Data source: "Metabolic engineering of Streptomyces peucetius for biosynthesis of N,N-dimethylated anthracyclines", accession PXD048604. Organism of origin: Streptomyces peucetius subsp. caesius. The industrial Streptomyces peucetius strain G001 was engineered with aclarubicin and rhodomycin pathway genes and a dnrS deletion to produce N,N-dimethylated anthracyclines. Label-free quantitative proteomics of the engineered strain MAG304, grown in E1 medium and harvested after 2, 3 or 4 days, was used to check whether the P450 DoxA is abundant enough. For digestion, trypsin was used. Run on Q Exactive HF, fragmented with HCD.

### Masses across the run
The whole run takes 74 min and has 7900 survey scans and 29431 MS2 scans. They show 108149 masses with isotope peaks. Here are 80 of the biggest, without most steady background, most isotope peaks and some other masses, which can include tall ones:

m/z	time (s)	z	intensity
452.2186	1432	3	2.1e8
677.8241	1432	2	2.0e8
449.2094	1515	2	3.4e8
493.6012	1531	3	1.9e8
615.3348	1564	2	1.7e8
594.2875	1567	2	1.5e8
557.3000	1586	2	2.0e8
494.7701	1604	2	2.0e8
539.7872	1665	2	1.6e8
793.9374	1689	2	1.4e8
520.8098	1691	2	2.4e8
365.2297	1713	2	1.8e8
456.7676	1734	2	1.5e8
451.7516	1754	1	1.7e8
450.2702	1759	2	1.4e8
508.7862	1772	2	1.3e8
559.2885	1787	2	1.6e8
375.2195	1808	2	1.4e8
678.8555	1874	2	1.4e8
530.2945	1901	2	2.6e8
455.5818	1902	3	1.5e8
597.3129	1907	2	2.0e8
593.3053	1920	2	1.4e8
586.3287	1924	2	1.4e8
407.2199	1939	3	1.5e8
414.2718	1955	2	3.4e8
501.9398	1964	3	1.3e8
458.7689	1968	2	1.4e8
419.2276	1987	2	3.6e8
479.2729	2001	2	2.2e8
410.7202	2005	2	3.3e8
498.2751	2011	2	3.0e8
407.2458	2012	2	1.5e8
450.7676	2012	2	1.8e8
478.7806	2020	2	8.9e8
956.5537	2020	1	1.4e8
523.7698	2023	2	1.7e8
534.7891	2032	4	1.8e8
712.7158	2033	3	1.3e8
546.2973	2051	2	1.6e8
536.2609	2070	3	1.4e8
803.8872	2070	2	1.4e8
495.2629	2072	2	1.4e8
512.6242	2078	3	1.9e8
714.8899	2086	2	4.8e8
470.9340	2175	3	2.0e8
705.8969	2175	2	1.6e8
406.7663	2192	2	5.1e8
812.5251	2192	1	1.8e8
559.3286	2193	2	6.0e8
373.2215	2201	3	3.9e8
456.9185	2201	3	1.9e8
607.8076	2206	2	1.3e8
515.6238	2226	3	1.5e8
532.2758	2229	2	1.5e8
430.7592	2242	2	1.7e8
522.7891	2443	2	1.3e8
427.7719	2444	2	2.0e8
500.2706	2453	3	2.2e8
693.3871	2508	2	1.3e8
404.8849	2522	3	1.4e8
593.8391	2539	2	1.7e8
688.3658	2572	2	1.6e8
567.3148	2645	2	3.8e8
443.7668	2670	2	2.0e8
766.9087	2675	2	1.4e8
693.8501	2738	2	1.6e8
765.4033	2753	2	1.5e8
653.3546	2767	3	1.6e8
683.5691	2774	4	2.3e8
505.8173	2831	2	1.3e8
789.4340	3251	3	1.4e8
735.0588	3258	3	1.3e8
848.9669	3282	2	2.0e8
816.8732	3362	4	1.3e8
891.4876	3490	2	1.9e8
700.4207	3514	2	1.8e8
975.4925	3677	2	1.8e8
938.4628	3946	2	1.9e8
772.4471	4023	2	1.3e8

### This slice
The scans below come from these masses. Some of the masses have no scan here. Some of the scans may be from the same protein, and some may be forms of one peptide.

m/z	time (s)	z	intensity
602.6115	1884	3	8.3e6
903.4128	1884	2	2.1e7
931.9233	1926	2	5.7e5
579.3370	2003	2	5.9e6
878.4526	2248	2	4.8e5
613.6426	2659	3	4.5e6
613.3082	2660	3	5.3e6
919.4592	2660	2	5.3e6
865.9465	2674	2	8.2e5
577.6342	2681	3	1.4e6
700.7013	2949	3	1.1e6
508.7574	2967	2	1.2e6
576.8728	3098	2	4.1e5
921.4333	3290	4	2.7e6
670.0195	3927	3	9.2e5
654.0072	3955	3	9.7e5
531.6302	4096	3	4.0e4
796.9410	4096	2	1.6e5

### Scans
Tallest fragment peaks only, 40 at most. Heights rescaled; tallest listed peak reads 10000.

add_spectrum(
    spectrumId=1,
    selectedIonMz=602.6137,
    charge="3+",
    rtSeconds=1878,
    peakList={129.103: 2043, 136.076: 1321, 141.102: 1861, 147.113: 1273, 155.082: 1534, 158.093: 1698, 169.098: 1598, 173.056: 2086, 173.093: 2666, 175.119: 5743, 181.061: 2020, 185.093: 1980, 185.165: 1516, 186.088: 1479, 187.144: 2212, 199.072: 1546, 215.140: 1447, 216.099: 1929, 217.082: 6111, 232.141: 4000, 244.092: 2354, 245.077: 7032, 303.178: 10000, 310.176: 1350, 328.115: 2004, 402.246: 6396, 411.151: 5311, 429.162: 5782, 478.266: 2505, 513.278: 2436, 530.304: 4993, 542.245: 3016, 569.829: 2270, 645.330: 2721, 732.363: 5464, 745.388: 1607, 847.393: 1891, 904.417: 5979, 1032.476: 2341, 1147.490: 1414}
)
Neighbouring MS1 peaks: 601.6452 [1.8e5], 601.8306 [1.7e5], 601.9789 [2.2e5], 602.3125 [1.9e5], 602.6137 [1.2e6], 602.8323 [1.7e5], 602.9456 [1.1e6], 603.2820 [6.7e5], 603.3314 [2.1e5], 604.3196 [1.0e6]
Sequences that fit:
#1 DETTIVDGAGDSDQVAGR, probability 0.99
Assigned peaks: 158.093 is y1-NH3 | 173.056 is internal DG | 175.119 is y1 | 186.088 is internal GAG | 187.144 is internal TI-CO | 215.140 is internal TI | 216.099 is internal DQ-CO | 217.082 is a2 | 232.141 is y2 | 244.092 is internal DQ | 245.077 is b2 | 303.178 is y3 | 328.115 is b3-H2O | 402.246 is y4 | 429.162 is b4-H2O | 513.278 is y5-NH3 | 530.304 is y5 | 542.245 is b5-H2O | 645.330 is y6 | 732.363 is y7 | 847.393 is y8 | 904.417 is y9 | 1032.476 is y11 | 1147.490 is y12

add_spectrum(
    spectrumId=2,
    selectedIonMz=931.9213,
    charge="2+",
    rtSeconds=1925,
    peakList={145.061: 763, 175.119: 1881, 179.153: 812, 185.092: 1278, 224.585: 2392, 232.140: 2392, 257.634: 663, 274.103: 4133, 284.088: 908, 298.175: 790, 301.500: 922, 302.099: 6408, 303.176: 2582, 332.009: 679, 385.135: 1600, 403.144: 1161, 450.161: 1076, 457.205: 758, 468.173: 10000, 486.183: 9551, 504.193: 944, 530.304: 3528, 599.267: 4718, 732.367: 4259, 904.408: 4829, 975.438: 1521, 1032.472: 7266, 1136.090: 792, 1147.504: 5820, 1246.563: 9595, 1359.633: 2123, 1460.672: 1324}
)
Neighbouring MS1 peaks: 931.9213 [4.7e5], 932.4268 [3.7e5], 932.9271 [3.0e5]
Relative to scan 1, the neutral mass is about 57.01 Da heavier. Shared peaks include scan 1's y1, y2, y3, y5, y7, y9, y11 and y12.
Sequences that fit:
#1 (+57.02)-DETTIVDGAGDSDQVAGR, probability 0.55
#2 DE(+57.02)TTIVDGAGDSDQVAGR, probability 0.10
#3 D(+57.02)ETTIVDGAGDSDQVAGR, probability 0.10
Same sequence; the site is what is uncertain.
Assigned peaks (top candidate): 145.061 is a1 | 175.119 is y1 | 232.140 is y2 | 274.103 is a2 | 284.088 is b2-H2O | 302.099 is b2 | 303.176 is y3 | 385.135 is b3-H2O | 403.144 is b3 | 486.183 is b4-H2O | 504.193 is b4 | 530.304 is y5 | 599.267 is b5-H2O | 732.367 is y7 | 904.408 is y9 | 975.438 is y10 | 1032.472 is y11 | 1147.504 is y12 | 1246.563 is y13 | 1359.633 is y14 | 1460.672 is y15

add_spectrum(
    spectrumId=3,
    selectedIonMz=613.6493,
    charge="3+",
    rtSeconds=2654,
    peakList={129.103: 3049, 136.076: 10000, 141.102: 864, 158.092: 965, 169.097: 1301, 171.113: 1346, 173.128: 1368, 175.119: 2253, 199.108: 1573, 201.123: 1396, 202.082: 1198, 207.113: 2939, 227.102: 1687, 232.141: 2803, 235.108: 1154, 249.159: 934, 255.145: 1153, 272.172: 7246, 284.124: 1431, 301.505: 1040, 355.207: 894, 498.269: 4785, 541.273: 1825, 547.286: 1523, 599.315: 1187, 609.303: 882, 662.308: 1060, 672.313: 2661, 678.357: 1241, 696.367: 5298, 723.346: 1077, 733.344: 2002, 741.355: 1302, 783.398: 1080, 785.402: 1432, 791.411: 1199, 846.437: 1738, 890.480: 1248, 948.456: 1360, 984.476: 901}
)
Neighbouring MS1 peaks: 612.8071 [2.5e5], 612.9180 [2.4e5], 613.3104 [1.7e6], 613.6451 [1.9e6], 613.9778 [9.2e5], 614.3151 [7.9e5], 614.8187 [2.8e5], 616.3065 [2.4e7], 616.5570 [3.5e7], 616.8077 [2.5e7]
Sequences that fit:
#1 APEGWTVISNSPTPEPR at M+1, probability 0.90
Assigned peaks: 141.102 is a2 | 158.092 is y1-NH3 | 169.097 is b2 | 175.119 is y1 | 255.145 is y2-NH3 | 272.172 is y2 | 284.124 is internal PEG | 498.269 is y4 | 599.315 is y5 | 678.357 is y6-H2O | 696.367 is y6 | 723.346 is b7-H2O | 741.355 is b7 | 783.398 is y7 | 984.476 is y9

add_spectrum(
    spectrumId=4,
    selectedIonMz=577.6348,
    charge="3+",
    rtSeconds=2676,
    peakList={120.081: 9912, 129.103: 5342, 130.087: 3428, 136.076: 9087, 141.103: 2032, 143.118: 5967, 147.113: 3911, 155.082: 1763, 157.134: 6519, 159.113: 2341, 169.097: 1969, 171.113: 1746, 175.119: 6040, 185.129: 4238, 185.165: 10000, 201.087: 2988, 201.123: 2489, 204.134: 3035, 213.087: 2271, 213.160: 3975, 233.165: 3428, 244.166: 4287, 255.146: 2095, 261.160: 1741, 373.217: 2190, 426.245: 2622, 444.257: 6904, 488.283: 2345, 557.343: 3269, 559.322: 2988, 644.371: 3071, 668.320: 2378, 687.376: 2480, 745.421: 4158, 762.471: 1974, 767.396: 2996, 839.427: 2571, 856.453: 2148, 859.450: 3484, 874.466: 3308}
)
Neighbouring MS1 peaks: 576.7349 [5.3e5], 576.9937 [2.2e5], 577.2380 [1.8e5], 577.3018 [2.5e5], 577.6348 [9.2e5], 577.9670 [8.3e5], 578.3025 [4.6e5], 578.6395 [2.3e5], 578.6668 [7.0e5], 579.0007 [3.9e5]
Sequences that fit:
#1 LAEAEETIETSLATPR, probability 0.99
From: GntR family transcriptional regulator (OGH68_24475, A0ABY6IEH1)
Assigned peaks: 157.134 is a2 | 175.119 is y1 | 185.129 is b2 | 255.146 is y2-NH3 | 373.217 is y3 | 426.245 is y4-H2O | 444.257 is y4 | 557.343 is y5 | 644.371 is y6 | 745.421 is y7 | 839.427 is b8-H2O | 856.453 is y8-H2O | 874.466 is y8

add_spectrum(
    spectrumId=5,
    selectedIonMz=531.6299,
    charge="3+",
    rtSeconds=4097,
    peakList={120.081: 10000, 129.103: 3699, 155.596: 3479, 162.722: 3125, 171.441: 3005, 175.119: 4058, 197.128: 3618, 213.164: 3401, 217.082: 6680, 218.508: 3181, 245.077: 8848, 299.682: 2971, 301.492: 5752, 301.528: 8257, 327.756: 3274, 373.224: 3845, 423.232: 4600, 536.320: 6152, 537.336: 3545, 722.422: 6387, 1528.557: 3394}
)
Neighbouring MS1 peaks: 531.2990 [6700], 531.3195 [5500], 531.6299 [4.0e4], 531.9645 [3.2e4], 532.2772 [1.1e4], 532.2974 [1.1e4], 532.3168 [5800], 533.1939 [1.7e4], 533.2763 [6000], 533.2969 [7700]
Sequences that fit:
#1 DEIFGPVLSVLTFR, probability 0.90
From: Aldehyde dehydrogenase family protein (OGH68_22990, A0ABY6IAL4)
Assigned peaks: 120.081 is F immonium | 175.119 is y1 | 197.128 is internal PV | 217.082 is a2 | 245.077 is b2 | 423.232 is y3 | 536.320 is y4 | 722.422 is y6

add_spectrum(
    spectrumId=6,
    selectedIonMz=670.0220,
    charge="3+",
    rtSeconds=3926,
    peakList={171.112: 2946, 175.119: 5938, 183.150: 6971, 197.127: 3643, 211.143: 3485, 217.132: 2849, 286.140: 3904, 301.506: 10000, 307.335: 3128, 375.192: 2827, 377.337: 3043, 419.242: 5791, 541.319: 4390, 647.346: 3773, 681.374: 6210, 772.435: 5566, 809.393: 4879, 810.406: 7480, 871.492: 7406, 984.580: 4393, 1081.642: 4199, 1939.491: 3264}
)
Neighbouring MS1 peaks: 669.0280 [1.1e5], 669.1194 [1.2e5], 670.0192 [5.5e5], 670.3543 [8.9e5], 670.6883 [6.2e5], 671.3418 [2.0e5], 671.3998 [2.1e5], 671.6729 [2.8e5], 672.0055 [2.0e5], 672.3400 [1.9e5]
Sequences that fit: unknown

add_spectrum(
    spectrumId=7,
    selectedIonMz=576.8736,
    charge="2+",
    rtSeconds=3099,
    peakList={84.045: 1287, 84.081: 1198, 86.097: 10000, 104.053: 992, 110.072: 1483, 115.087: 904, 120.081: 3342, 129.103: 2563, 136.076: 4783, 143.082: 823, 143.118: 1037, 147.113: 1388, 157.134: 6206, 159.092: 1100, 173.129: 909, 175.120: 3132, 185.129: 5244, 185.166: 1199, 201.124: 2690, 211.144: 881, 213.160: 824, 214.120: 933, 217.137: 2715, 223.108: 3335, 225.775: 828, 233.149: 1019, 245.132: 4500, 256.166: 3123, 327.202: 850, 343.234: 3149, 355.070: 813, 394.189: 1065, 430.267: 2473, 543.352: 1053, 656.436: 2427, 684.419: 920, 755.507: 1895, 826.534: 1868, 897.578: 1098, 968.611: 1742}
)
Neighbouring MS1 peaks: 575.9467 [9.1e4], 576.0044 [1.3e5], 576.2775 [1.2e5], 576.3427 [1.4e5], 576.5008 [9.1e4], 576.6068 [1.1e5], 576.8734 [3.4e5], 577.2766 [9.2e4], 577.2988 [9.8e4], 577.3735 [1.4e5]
Sequences that fit:
#1 ALAAAVLISPVK, probability 0.99
Assigned peaks: 84.081 is K-NH3 immonium | 86.097 is L/I immonium | 115.087 is internal AA-CO | 129.103 is y1-H2O | 143.082 is internal AA | 147.113 is y1 | 157.134 is a2 | 173.129 is internal IS-CO | 185.129 is b2 | 185.166 is internal VL-CO | 201.124 is internal IS | 213.160 is internal VL | 214.120 is internal AAA | 256.166 is b3 | 327.202 is b4 | 343.234 is y3 | 430.267 is y4 | 543.352 is y5 | 656.436 is y6 | 755.507 is y7 | 826.534 is y8 | 897.578 is y9 | 968.611 is y10

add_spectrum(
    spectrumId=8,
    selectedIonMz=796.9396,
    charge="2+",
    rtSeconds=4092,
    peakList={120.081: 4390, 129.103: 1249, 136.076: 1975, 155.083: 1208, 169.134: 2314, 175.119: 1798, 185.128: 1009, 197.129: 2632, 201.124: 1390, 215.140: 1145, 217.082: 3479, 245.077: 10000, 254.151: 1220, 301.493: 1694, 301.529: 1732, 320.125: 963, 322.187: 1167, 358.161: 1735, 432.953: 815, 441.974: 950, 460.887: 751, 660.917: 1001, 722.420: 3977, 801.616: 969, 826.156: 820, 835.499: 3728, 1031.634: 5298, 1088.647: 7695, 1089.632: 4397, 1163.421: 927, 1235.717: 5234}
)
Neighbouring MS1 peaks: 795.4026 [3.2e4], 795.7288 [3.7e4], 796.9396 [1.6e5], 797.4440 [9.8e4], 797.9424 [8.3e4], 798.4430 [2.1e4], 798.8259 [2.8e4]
The same neutral mass as scan 5, at another charge and at about the same time. Shared peaks include that scan's b2, y1 and y6.
Sequences that fit:
#1 DEIFGPVLSVLTFR, probability 0.99
From: Aldehyde dehydrogenase family protein (OGH68_22990, A0ABY6IAL4)
Assigned peaks: 120.081 is F immonium | 155.083 is internal GP | 169.134 is internal PV-CO | 175.119 is y1 | 197.129 is internal PV | 201.124 is internal LS | 215.140 is internal LT | 217.082 is a2 | 245.077 is b2 | 254.151 is internal GPV | 322.187 is y2 | 358.161 is b3 | 722.420 is y6 | 835.499 is y7 | 1031.634 is y9 | 1088.647 is y10 | 1235.717 is y11

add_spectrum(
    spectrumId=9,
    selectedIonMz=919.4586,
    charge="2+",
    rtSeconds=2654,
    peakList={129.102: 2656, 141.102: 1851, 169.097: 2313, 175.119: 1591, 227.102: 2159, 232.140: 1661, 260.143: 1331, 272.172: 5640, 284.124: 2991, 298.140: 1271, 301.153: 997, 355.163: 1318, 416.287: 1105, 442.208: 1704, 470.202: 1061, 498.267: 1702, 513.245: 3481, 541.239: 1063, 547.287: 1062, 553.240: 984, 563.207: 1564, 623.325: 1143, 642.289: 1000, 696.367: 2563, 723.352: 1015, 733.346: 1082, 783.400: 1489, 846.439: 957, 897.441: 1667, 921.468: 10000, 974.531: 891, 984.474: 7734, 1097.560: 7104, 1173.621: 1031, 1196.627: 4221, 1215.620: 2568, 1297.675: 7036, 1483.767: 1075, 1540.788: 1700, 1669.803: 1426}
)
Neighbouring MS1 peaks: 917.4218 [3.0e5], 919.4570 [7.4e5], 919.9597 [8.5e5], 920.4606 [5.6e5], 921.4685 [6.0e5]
Sequences that fit:
#1 APEGWTVISNSPTPEPR, probability 0.99
Assigned peaks: 141.102 is a2 | 169.097 is b2 | 175.119 is y1 | 227.102 is internal PE | 272.172 is y2 | 284.124 is internal PEG | 298.140 is b3 | 355.163 is b4 | 470.202 is internal PEGW | 498.267 is y4 | 513.245 is a5 | 541.239 is b5 | 642.289 is b6 | 696.367 is y6 | 723.352 is b7-H2O | 783.400 is y7 | 897.441 is y8 | 984.474 is y9 | 1097.560 is y10 | 1196.627 is y11 | 1297.675 is y12 | 1483.767 is y13 | 1540.788 is y14

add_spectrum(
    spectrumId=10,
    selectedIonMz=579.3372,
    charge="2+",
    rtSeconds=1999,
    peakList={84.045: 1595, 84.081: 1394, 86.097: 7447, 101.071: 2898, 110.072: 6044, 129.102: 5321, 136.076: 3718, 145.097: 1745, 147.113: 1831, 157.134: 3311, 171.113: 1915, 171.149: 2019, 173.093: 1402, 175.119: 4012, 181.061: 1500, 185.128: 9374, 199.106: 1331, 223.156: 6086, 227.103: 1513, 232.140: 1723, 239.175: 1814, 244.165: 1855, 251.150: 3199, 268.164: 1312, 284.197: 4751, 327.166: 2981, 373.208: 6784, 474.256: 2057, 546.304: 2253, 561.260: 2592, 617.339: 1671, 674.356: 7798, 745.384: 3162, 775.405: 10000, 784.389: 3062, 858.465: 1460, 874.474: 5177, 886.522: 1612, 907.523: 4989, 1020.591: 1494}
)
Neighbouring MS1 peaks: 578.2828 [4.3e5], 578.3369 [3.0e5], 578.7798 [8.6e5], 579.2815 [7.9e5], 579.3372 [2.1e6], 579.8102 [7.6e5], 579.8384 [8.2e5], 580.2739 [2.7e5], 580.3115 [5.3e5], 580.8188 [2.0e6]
Sequences that fit:
#1 IAVVTGAGSGIGR, probability 0.99
From: SDR family oxidoreductase (OGH68_10060, A0ABY6I7H9)
Assigned peaks: 86.097 is L/I immonium | 157.134 is a2 | 171.113 is internal AV | 175.119 is y1 | 185.128 is b2 | 232.140 is y2 | 284.197 is b3 | 546.304 is y6 | 617.339 is y7 | 674.356 is y8 | 775.405 is y9 | 874.474 is y10

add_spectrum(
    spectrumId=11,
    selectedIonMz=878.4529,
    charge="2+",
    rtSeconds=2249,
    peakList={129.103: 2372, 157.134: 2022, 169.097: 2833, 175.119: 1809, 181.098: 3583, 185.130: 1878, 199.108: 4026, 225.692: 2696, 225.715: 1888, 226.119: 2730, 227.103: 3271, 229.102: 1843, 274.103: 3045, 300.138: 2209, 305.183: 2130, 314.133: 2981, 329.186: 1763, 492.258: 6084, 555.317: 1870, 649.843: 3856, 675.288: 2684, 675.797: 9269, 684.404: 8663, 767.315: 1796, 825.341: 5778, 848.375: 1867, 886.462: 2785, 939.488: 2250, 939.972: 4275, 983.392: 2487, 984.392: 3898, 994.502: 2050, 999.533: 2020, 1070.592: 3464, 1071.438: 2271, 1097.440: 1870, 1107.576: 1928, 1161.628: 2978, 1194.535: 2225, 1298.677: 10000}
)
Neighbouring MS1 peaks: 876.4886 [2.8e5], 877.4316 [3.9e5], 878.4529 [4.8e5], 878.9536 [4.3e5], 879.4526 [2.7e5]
Sequences that fit:
#1 LASGEPMAIETTHLSAK, probability 0.99
From: GntR family transcriptional regulator (OGH68_24475, A0ABY6IEH1)
Assigned peaks: 129.103 is y1-H2O | 157.134 is a2 | 185.130 is b2 | 274.103 is internal SGE | 300.138 is internal PMA | 305.183 is y3 | 329.186 is b4 | 555.317 is y5 | 649.843 is y12++ | 886.462 is y8 | 999.533 is y9 | 1070.592 is y10 | 1298.677 is y12

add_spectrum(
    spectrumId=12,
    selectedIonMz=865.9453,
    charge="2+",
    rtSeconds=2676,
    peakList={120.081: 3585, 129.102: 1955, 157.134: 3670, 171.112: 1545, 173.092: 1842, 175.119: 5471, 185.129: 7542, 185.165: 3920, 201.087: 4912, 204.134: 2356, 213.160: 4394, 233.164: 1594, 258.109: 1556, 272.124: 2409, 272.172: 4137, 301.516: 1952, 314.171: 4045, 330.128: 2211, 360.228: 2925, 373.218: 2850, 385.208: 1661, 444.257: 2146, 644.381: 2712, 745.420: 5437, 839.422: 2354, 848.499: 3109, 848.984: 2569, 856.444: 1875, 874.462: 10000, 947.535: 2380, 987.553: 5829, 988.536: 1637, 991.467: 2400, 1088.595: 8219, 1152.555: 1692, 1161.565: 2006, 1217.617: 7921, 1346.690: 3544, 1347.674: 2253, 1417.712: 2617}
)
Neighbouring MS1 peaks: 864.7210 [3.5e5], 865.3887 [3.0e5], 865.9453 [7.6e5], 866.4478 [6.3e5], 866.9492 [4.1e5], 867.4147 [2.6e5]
The same neutral mass as scan 4, in a different charge state and at about the same time. The peaks in common include that scan's b2, y1, y3, y4, y7 and y8.
Sequences that fit:
#1 LAEAEETIETSLATPR, probability 0.99
From: GntR family transcriptional regulator (OGH68_24475, A0ABY6IEH1)
Assigned peaks: 157.134 is a2 | 173.092 is internal AT | 175.119 is y1 | 185.129 is b2 | 201.087 is internal AE | 272.124 is internal AEA | 272.172 is y2 | 314.171 is b3 | 330.128 is internal EAE | 373.218 is y3 | 385.208 is b4 | 444.257 is y4 | 745.420 is y7 | 839.422 is b8-H2O | 856.444 is y8-H2O | 874.462 is y8 | 987.553 is y9 | 1088.595 is y10 | 1346.690 is y12 | 1417.712 is y13

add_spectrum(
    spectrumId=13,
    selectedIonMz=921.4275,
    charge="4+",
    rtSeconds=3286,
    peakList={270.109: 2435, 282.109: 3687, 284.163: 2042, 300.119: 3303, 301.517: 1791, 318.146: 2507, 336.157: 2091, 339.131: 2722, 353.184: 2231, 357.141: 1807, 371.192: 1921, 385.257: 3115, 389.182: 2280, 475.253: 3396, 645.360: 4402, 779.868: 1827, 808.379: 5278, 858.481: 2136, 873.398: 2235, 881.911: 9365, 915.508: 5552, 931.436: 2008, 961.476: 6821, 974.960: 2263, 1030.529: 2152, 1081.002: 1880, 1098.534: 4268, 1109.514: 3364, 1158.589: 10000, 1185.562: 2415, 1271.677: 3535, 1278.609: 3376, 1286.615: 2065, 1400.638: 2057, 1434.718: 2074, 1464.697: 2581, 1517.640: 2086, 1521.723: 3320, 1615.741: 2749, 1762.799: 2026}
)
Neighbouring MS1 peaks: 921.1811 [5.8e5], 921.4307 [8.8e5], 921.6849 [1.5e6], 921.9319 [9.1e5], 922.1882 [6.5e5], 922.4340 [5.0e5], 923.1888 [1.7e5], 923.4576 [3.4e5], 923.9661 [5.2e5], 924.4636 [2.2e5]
Sequences that fit:
#1 LSTSGTFIHGNYWGPDSVFGSANTSHGC(+57.02)VGLNDVK at M+1, probability 0.85
From: Ig-like domain-containing protein (OGH68_23120, A0ABY6IAQ6)
Assigned peaks: 270.109 is internal GPD | 282.109 is internal PDS-H2O | 284.163 is b3-H2O | 300.119 is internal PDS | 357.141 is internal GPDS | 371.192 is b4-H2O | 475.253 is y4 | 645.360 is y6 | 779.868 is y15++ | 808.379 is y16++ | 873.398 is y17-NH3++ | 881.911 is y17++ | 931.436 is y18++ | 961.476 is y9 | 974.960 is y19++ | 1081.002 is y21++ | 1098.534 is y10 | 1109.514 is y22++ | 1185.562 is y11 | 1278.609 is b12 | 1286.615 is y12 | 1464.697 is b13 | 1521.723 is b14 | 1615.741 is y16 | 1762.799 is y17

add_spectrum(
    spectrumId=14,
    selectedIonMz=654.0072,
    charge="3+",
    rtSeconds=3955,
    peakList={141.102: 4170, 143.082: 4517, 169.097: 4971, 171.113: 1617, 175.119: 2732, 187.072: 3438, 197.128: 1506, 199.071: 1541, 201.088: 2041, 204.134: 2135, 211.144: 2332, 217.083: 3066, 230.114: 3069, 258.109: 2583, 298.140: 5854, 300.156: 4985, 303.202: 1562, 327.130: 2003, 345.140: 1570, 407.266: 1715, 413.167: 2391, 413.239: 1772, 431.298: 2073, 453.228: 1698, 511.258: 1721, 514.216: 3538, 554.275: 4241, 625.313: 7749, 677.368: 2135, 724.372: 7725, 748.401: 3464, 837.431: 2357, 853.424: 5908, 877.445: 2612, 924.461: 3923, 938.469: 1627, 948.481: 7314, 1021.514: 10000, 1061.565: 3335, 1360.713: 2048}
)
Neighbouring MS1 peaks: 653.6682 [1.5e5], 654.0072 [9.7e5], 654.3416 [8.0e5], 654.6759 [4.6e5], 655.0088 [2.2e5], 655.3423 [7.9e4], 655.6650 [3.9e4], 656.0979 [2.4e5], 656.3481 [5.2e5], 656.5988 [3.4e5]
Sequences that fit:
#1 AADTQIGELIAEAMDKVGK, probability 0.99
Assigned peaks: 143.082 is b2 | 204.134 is y2 | 230.114 is a3 | 258.109 is b3 | 300.156 is internal IGE | 303.202 is y3 | 327.130 is internal DTQ-H2O | 345.140 is internal DTQ | 413.239 is internal IGEL | 431.298 is y4 | 677.368 is y6 | 748.401 is y7 | 877.445 is y8 | 948.481 is y9 | 1061.565 is y10 | 1360.713 is y13

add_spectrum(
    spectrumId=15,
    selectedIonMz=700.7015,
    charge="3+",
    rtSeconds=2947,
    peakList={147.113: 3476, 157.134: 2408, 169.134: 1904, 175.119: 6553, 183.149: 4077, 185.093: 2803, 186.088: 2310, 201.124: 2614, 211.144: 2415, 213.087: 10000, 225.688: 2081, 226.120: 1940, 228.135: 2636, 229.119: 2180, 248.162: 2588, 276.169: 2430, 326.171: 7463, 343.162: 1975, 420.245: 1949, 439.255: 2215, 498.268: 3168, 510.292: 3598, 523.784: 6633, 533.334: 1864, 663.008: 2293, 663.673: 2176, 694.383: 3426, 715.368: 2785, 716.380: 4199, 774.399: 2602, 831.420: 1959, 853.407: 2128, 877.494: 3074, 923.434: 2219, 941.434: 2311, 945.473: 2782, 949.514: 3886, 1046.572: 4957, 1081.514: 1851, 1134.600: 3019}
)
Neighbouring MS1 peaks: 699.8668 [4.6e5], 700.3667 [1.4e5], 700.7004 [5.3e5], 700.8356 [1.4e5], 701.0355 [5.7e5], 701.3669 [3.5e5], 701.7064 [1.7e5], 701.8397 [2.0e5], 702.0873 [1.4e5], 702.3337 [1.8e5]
Sequences that fit:
#1 HLLDMTETLPPGTPVPPER, probability 0.90
From: GntR family transcriptional regulator (OGH68_24475, A0ABY6IEH1)
Assigned peaks: 175.119 is y1 | 498.268 is y4 | 523.784 is y10++ | 694.383 is y6 | 923.434 is b8-H2O | 941.434 is b8 | 949.514 is y9 | 1046.572 is y10

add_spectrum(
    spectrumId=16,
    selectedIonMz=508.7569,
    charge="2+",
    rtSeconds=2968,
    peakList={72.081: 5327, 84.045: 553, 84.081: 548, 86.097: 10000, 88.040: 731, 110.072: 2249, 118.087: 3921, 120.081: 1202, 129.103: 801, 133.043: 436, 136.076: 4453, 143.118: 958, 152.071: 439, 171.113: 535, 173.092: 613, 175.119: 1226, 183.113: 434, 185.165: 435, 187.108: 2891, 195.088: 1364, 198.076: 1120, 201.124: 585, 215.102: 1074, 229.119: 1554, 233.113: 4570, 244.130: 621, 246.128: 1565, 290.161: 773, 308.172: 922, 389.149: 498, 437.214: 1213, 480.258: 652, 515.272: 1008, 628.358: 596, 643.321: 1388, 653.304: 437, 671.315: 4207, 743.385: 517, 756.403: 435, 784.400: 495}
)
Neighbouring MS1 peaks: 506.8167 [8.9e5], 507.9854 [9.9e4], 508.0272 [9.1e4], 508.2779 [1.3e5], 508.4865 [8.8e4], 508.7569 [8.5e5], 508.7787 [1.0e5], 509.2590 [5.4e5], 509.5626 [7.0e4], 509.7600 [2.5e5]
Sequences that fit:
#1 HGLEAYLDV, probability 0.99
From: Aldehyde dehydrogenase family protein (OGH68_22990, A0ABY6IAL4)
Assigned peaks: 72.081 is V immonium | 84.045 is E-H2O immonium | 86.097 is L/I immonium | 88.040 is D immonium | 110.072 is H immonium | 118.087 is y1 | 136.076 is Y immonium | 143.118 is internal GL-CO | 171.113 is internal GL | 195.088 is b2 | 201.124 is internal LD-CO | 215.102 is y2-H2O | 229.119 is internal LD | 233.113 is y2 | 290.161 is b3-H2O | 308.172 is b3 | 437.214 is b4 | 643.321 is a6 | 653.304 is b6-H2O | 671.315 is b6 | 756.403 is a7 | 784.400 is b7

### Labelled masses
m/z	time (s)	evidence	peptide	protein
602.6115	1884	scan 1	DETTIVDGAGDSDQVAGR	-
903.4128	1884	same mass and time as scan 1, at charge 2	DETTIVDGAGDSDQVAGR	-
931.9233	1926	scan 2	(+57.02)-DETTIVDGAGDSDQVAGR (uncertain)	-
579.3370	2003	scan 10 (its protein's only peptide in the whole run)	IAVVTGAGSGIGR	SDR family oxidoreductase (A0ABY6I7H9) (rests on one peptide)
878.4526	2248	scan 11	LASGEPMAIETTHLSAK	GntR family transcriptional regulator (A0ABY6IEH1)
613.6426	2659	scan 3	APEGWTVISNSPTPEPR at M+1	-
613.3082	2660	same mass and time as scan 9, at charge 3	APEGWTVISNSPTPEPR	-
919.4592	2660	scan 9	APEGWTVISNSPTPEPR	-
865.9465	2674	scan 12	LAEAEETIETSLATPR	GntR family transcriptional regulator (A0ABY6IEH1)
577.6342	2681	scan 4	LAEAEETIETSLATPR	GntR family transcriptional regulator (A0ABY6IEH1)
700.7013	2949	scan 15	HLLDMTETLPPGTPVPPER	GntR family transcriptional regulator (A0ABY6IEH1)
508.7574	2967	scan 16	HGLEAYLDV	Aldehyde dehydrogenase family protein (A0ABY6IAL4)
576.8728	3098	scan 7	ALAAAVLISPVK	-
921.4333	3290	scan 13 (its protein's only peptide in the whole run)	LSTSGTFIHGNYWGPDSVFGSANTSHGC(+57.02)VGLNDVK at M+1	Ig-like domain-containing protein (A0ABY6IAQ6) (rests on one peptide)
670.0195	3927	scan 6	unknown	-
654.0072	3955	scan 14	AADTQIGELIAEAMDKVGK	-
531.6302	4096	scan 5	DEIFGPVLSVLTFR	Aldehyde dehydrogenase family protein (A0ABY6IAL4)
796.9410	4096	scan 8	DEIFGPVLSVLTFR	Aldehyde dehydrogenase family protein (A0ABY6IAL4)

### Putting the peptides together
- Scans 4, 11, 12 and 15: 3 peptides of GntR family transcriptional regulator (OGH68_24475, A0ABY6IEH1). These scans cover residues 30-48, 145-161 and 188-203 of its 254 residues.
- Scans 5, 8 and 16: 2 peptides of Aldehyde dehydrogenase family protein (OGH68_22990, A0ABY6IAL4). These scans cover residues 388-401 and 470-478 of its 478 residues.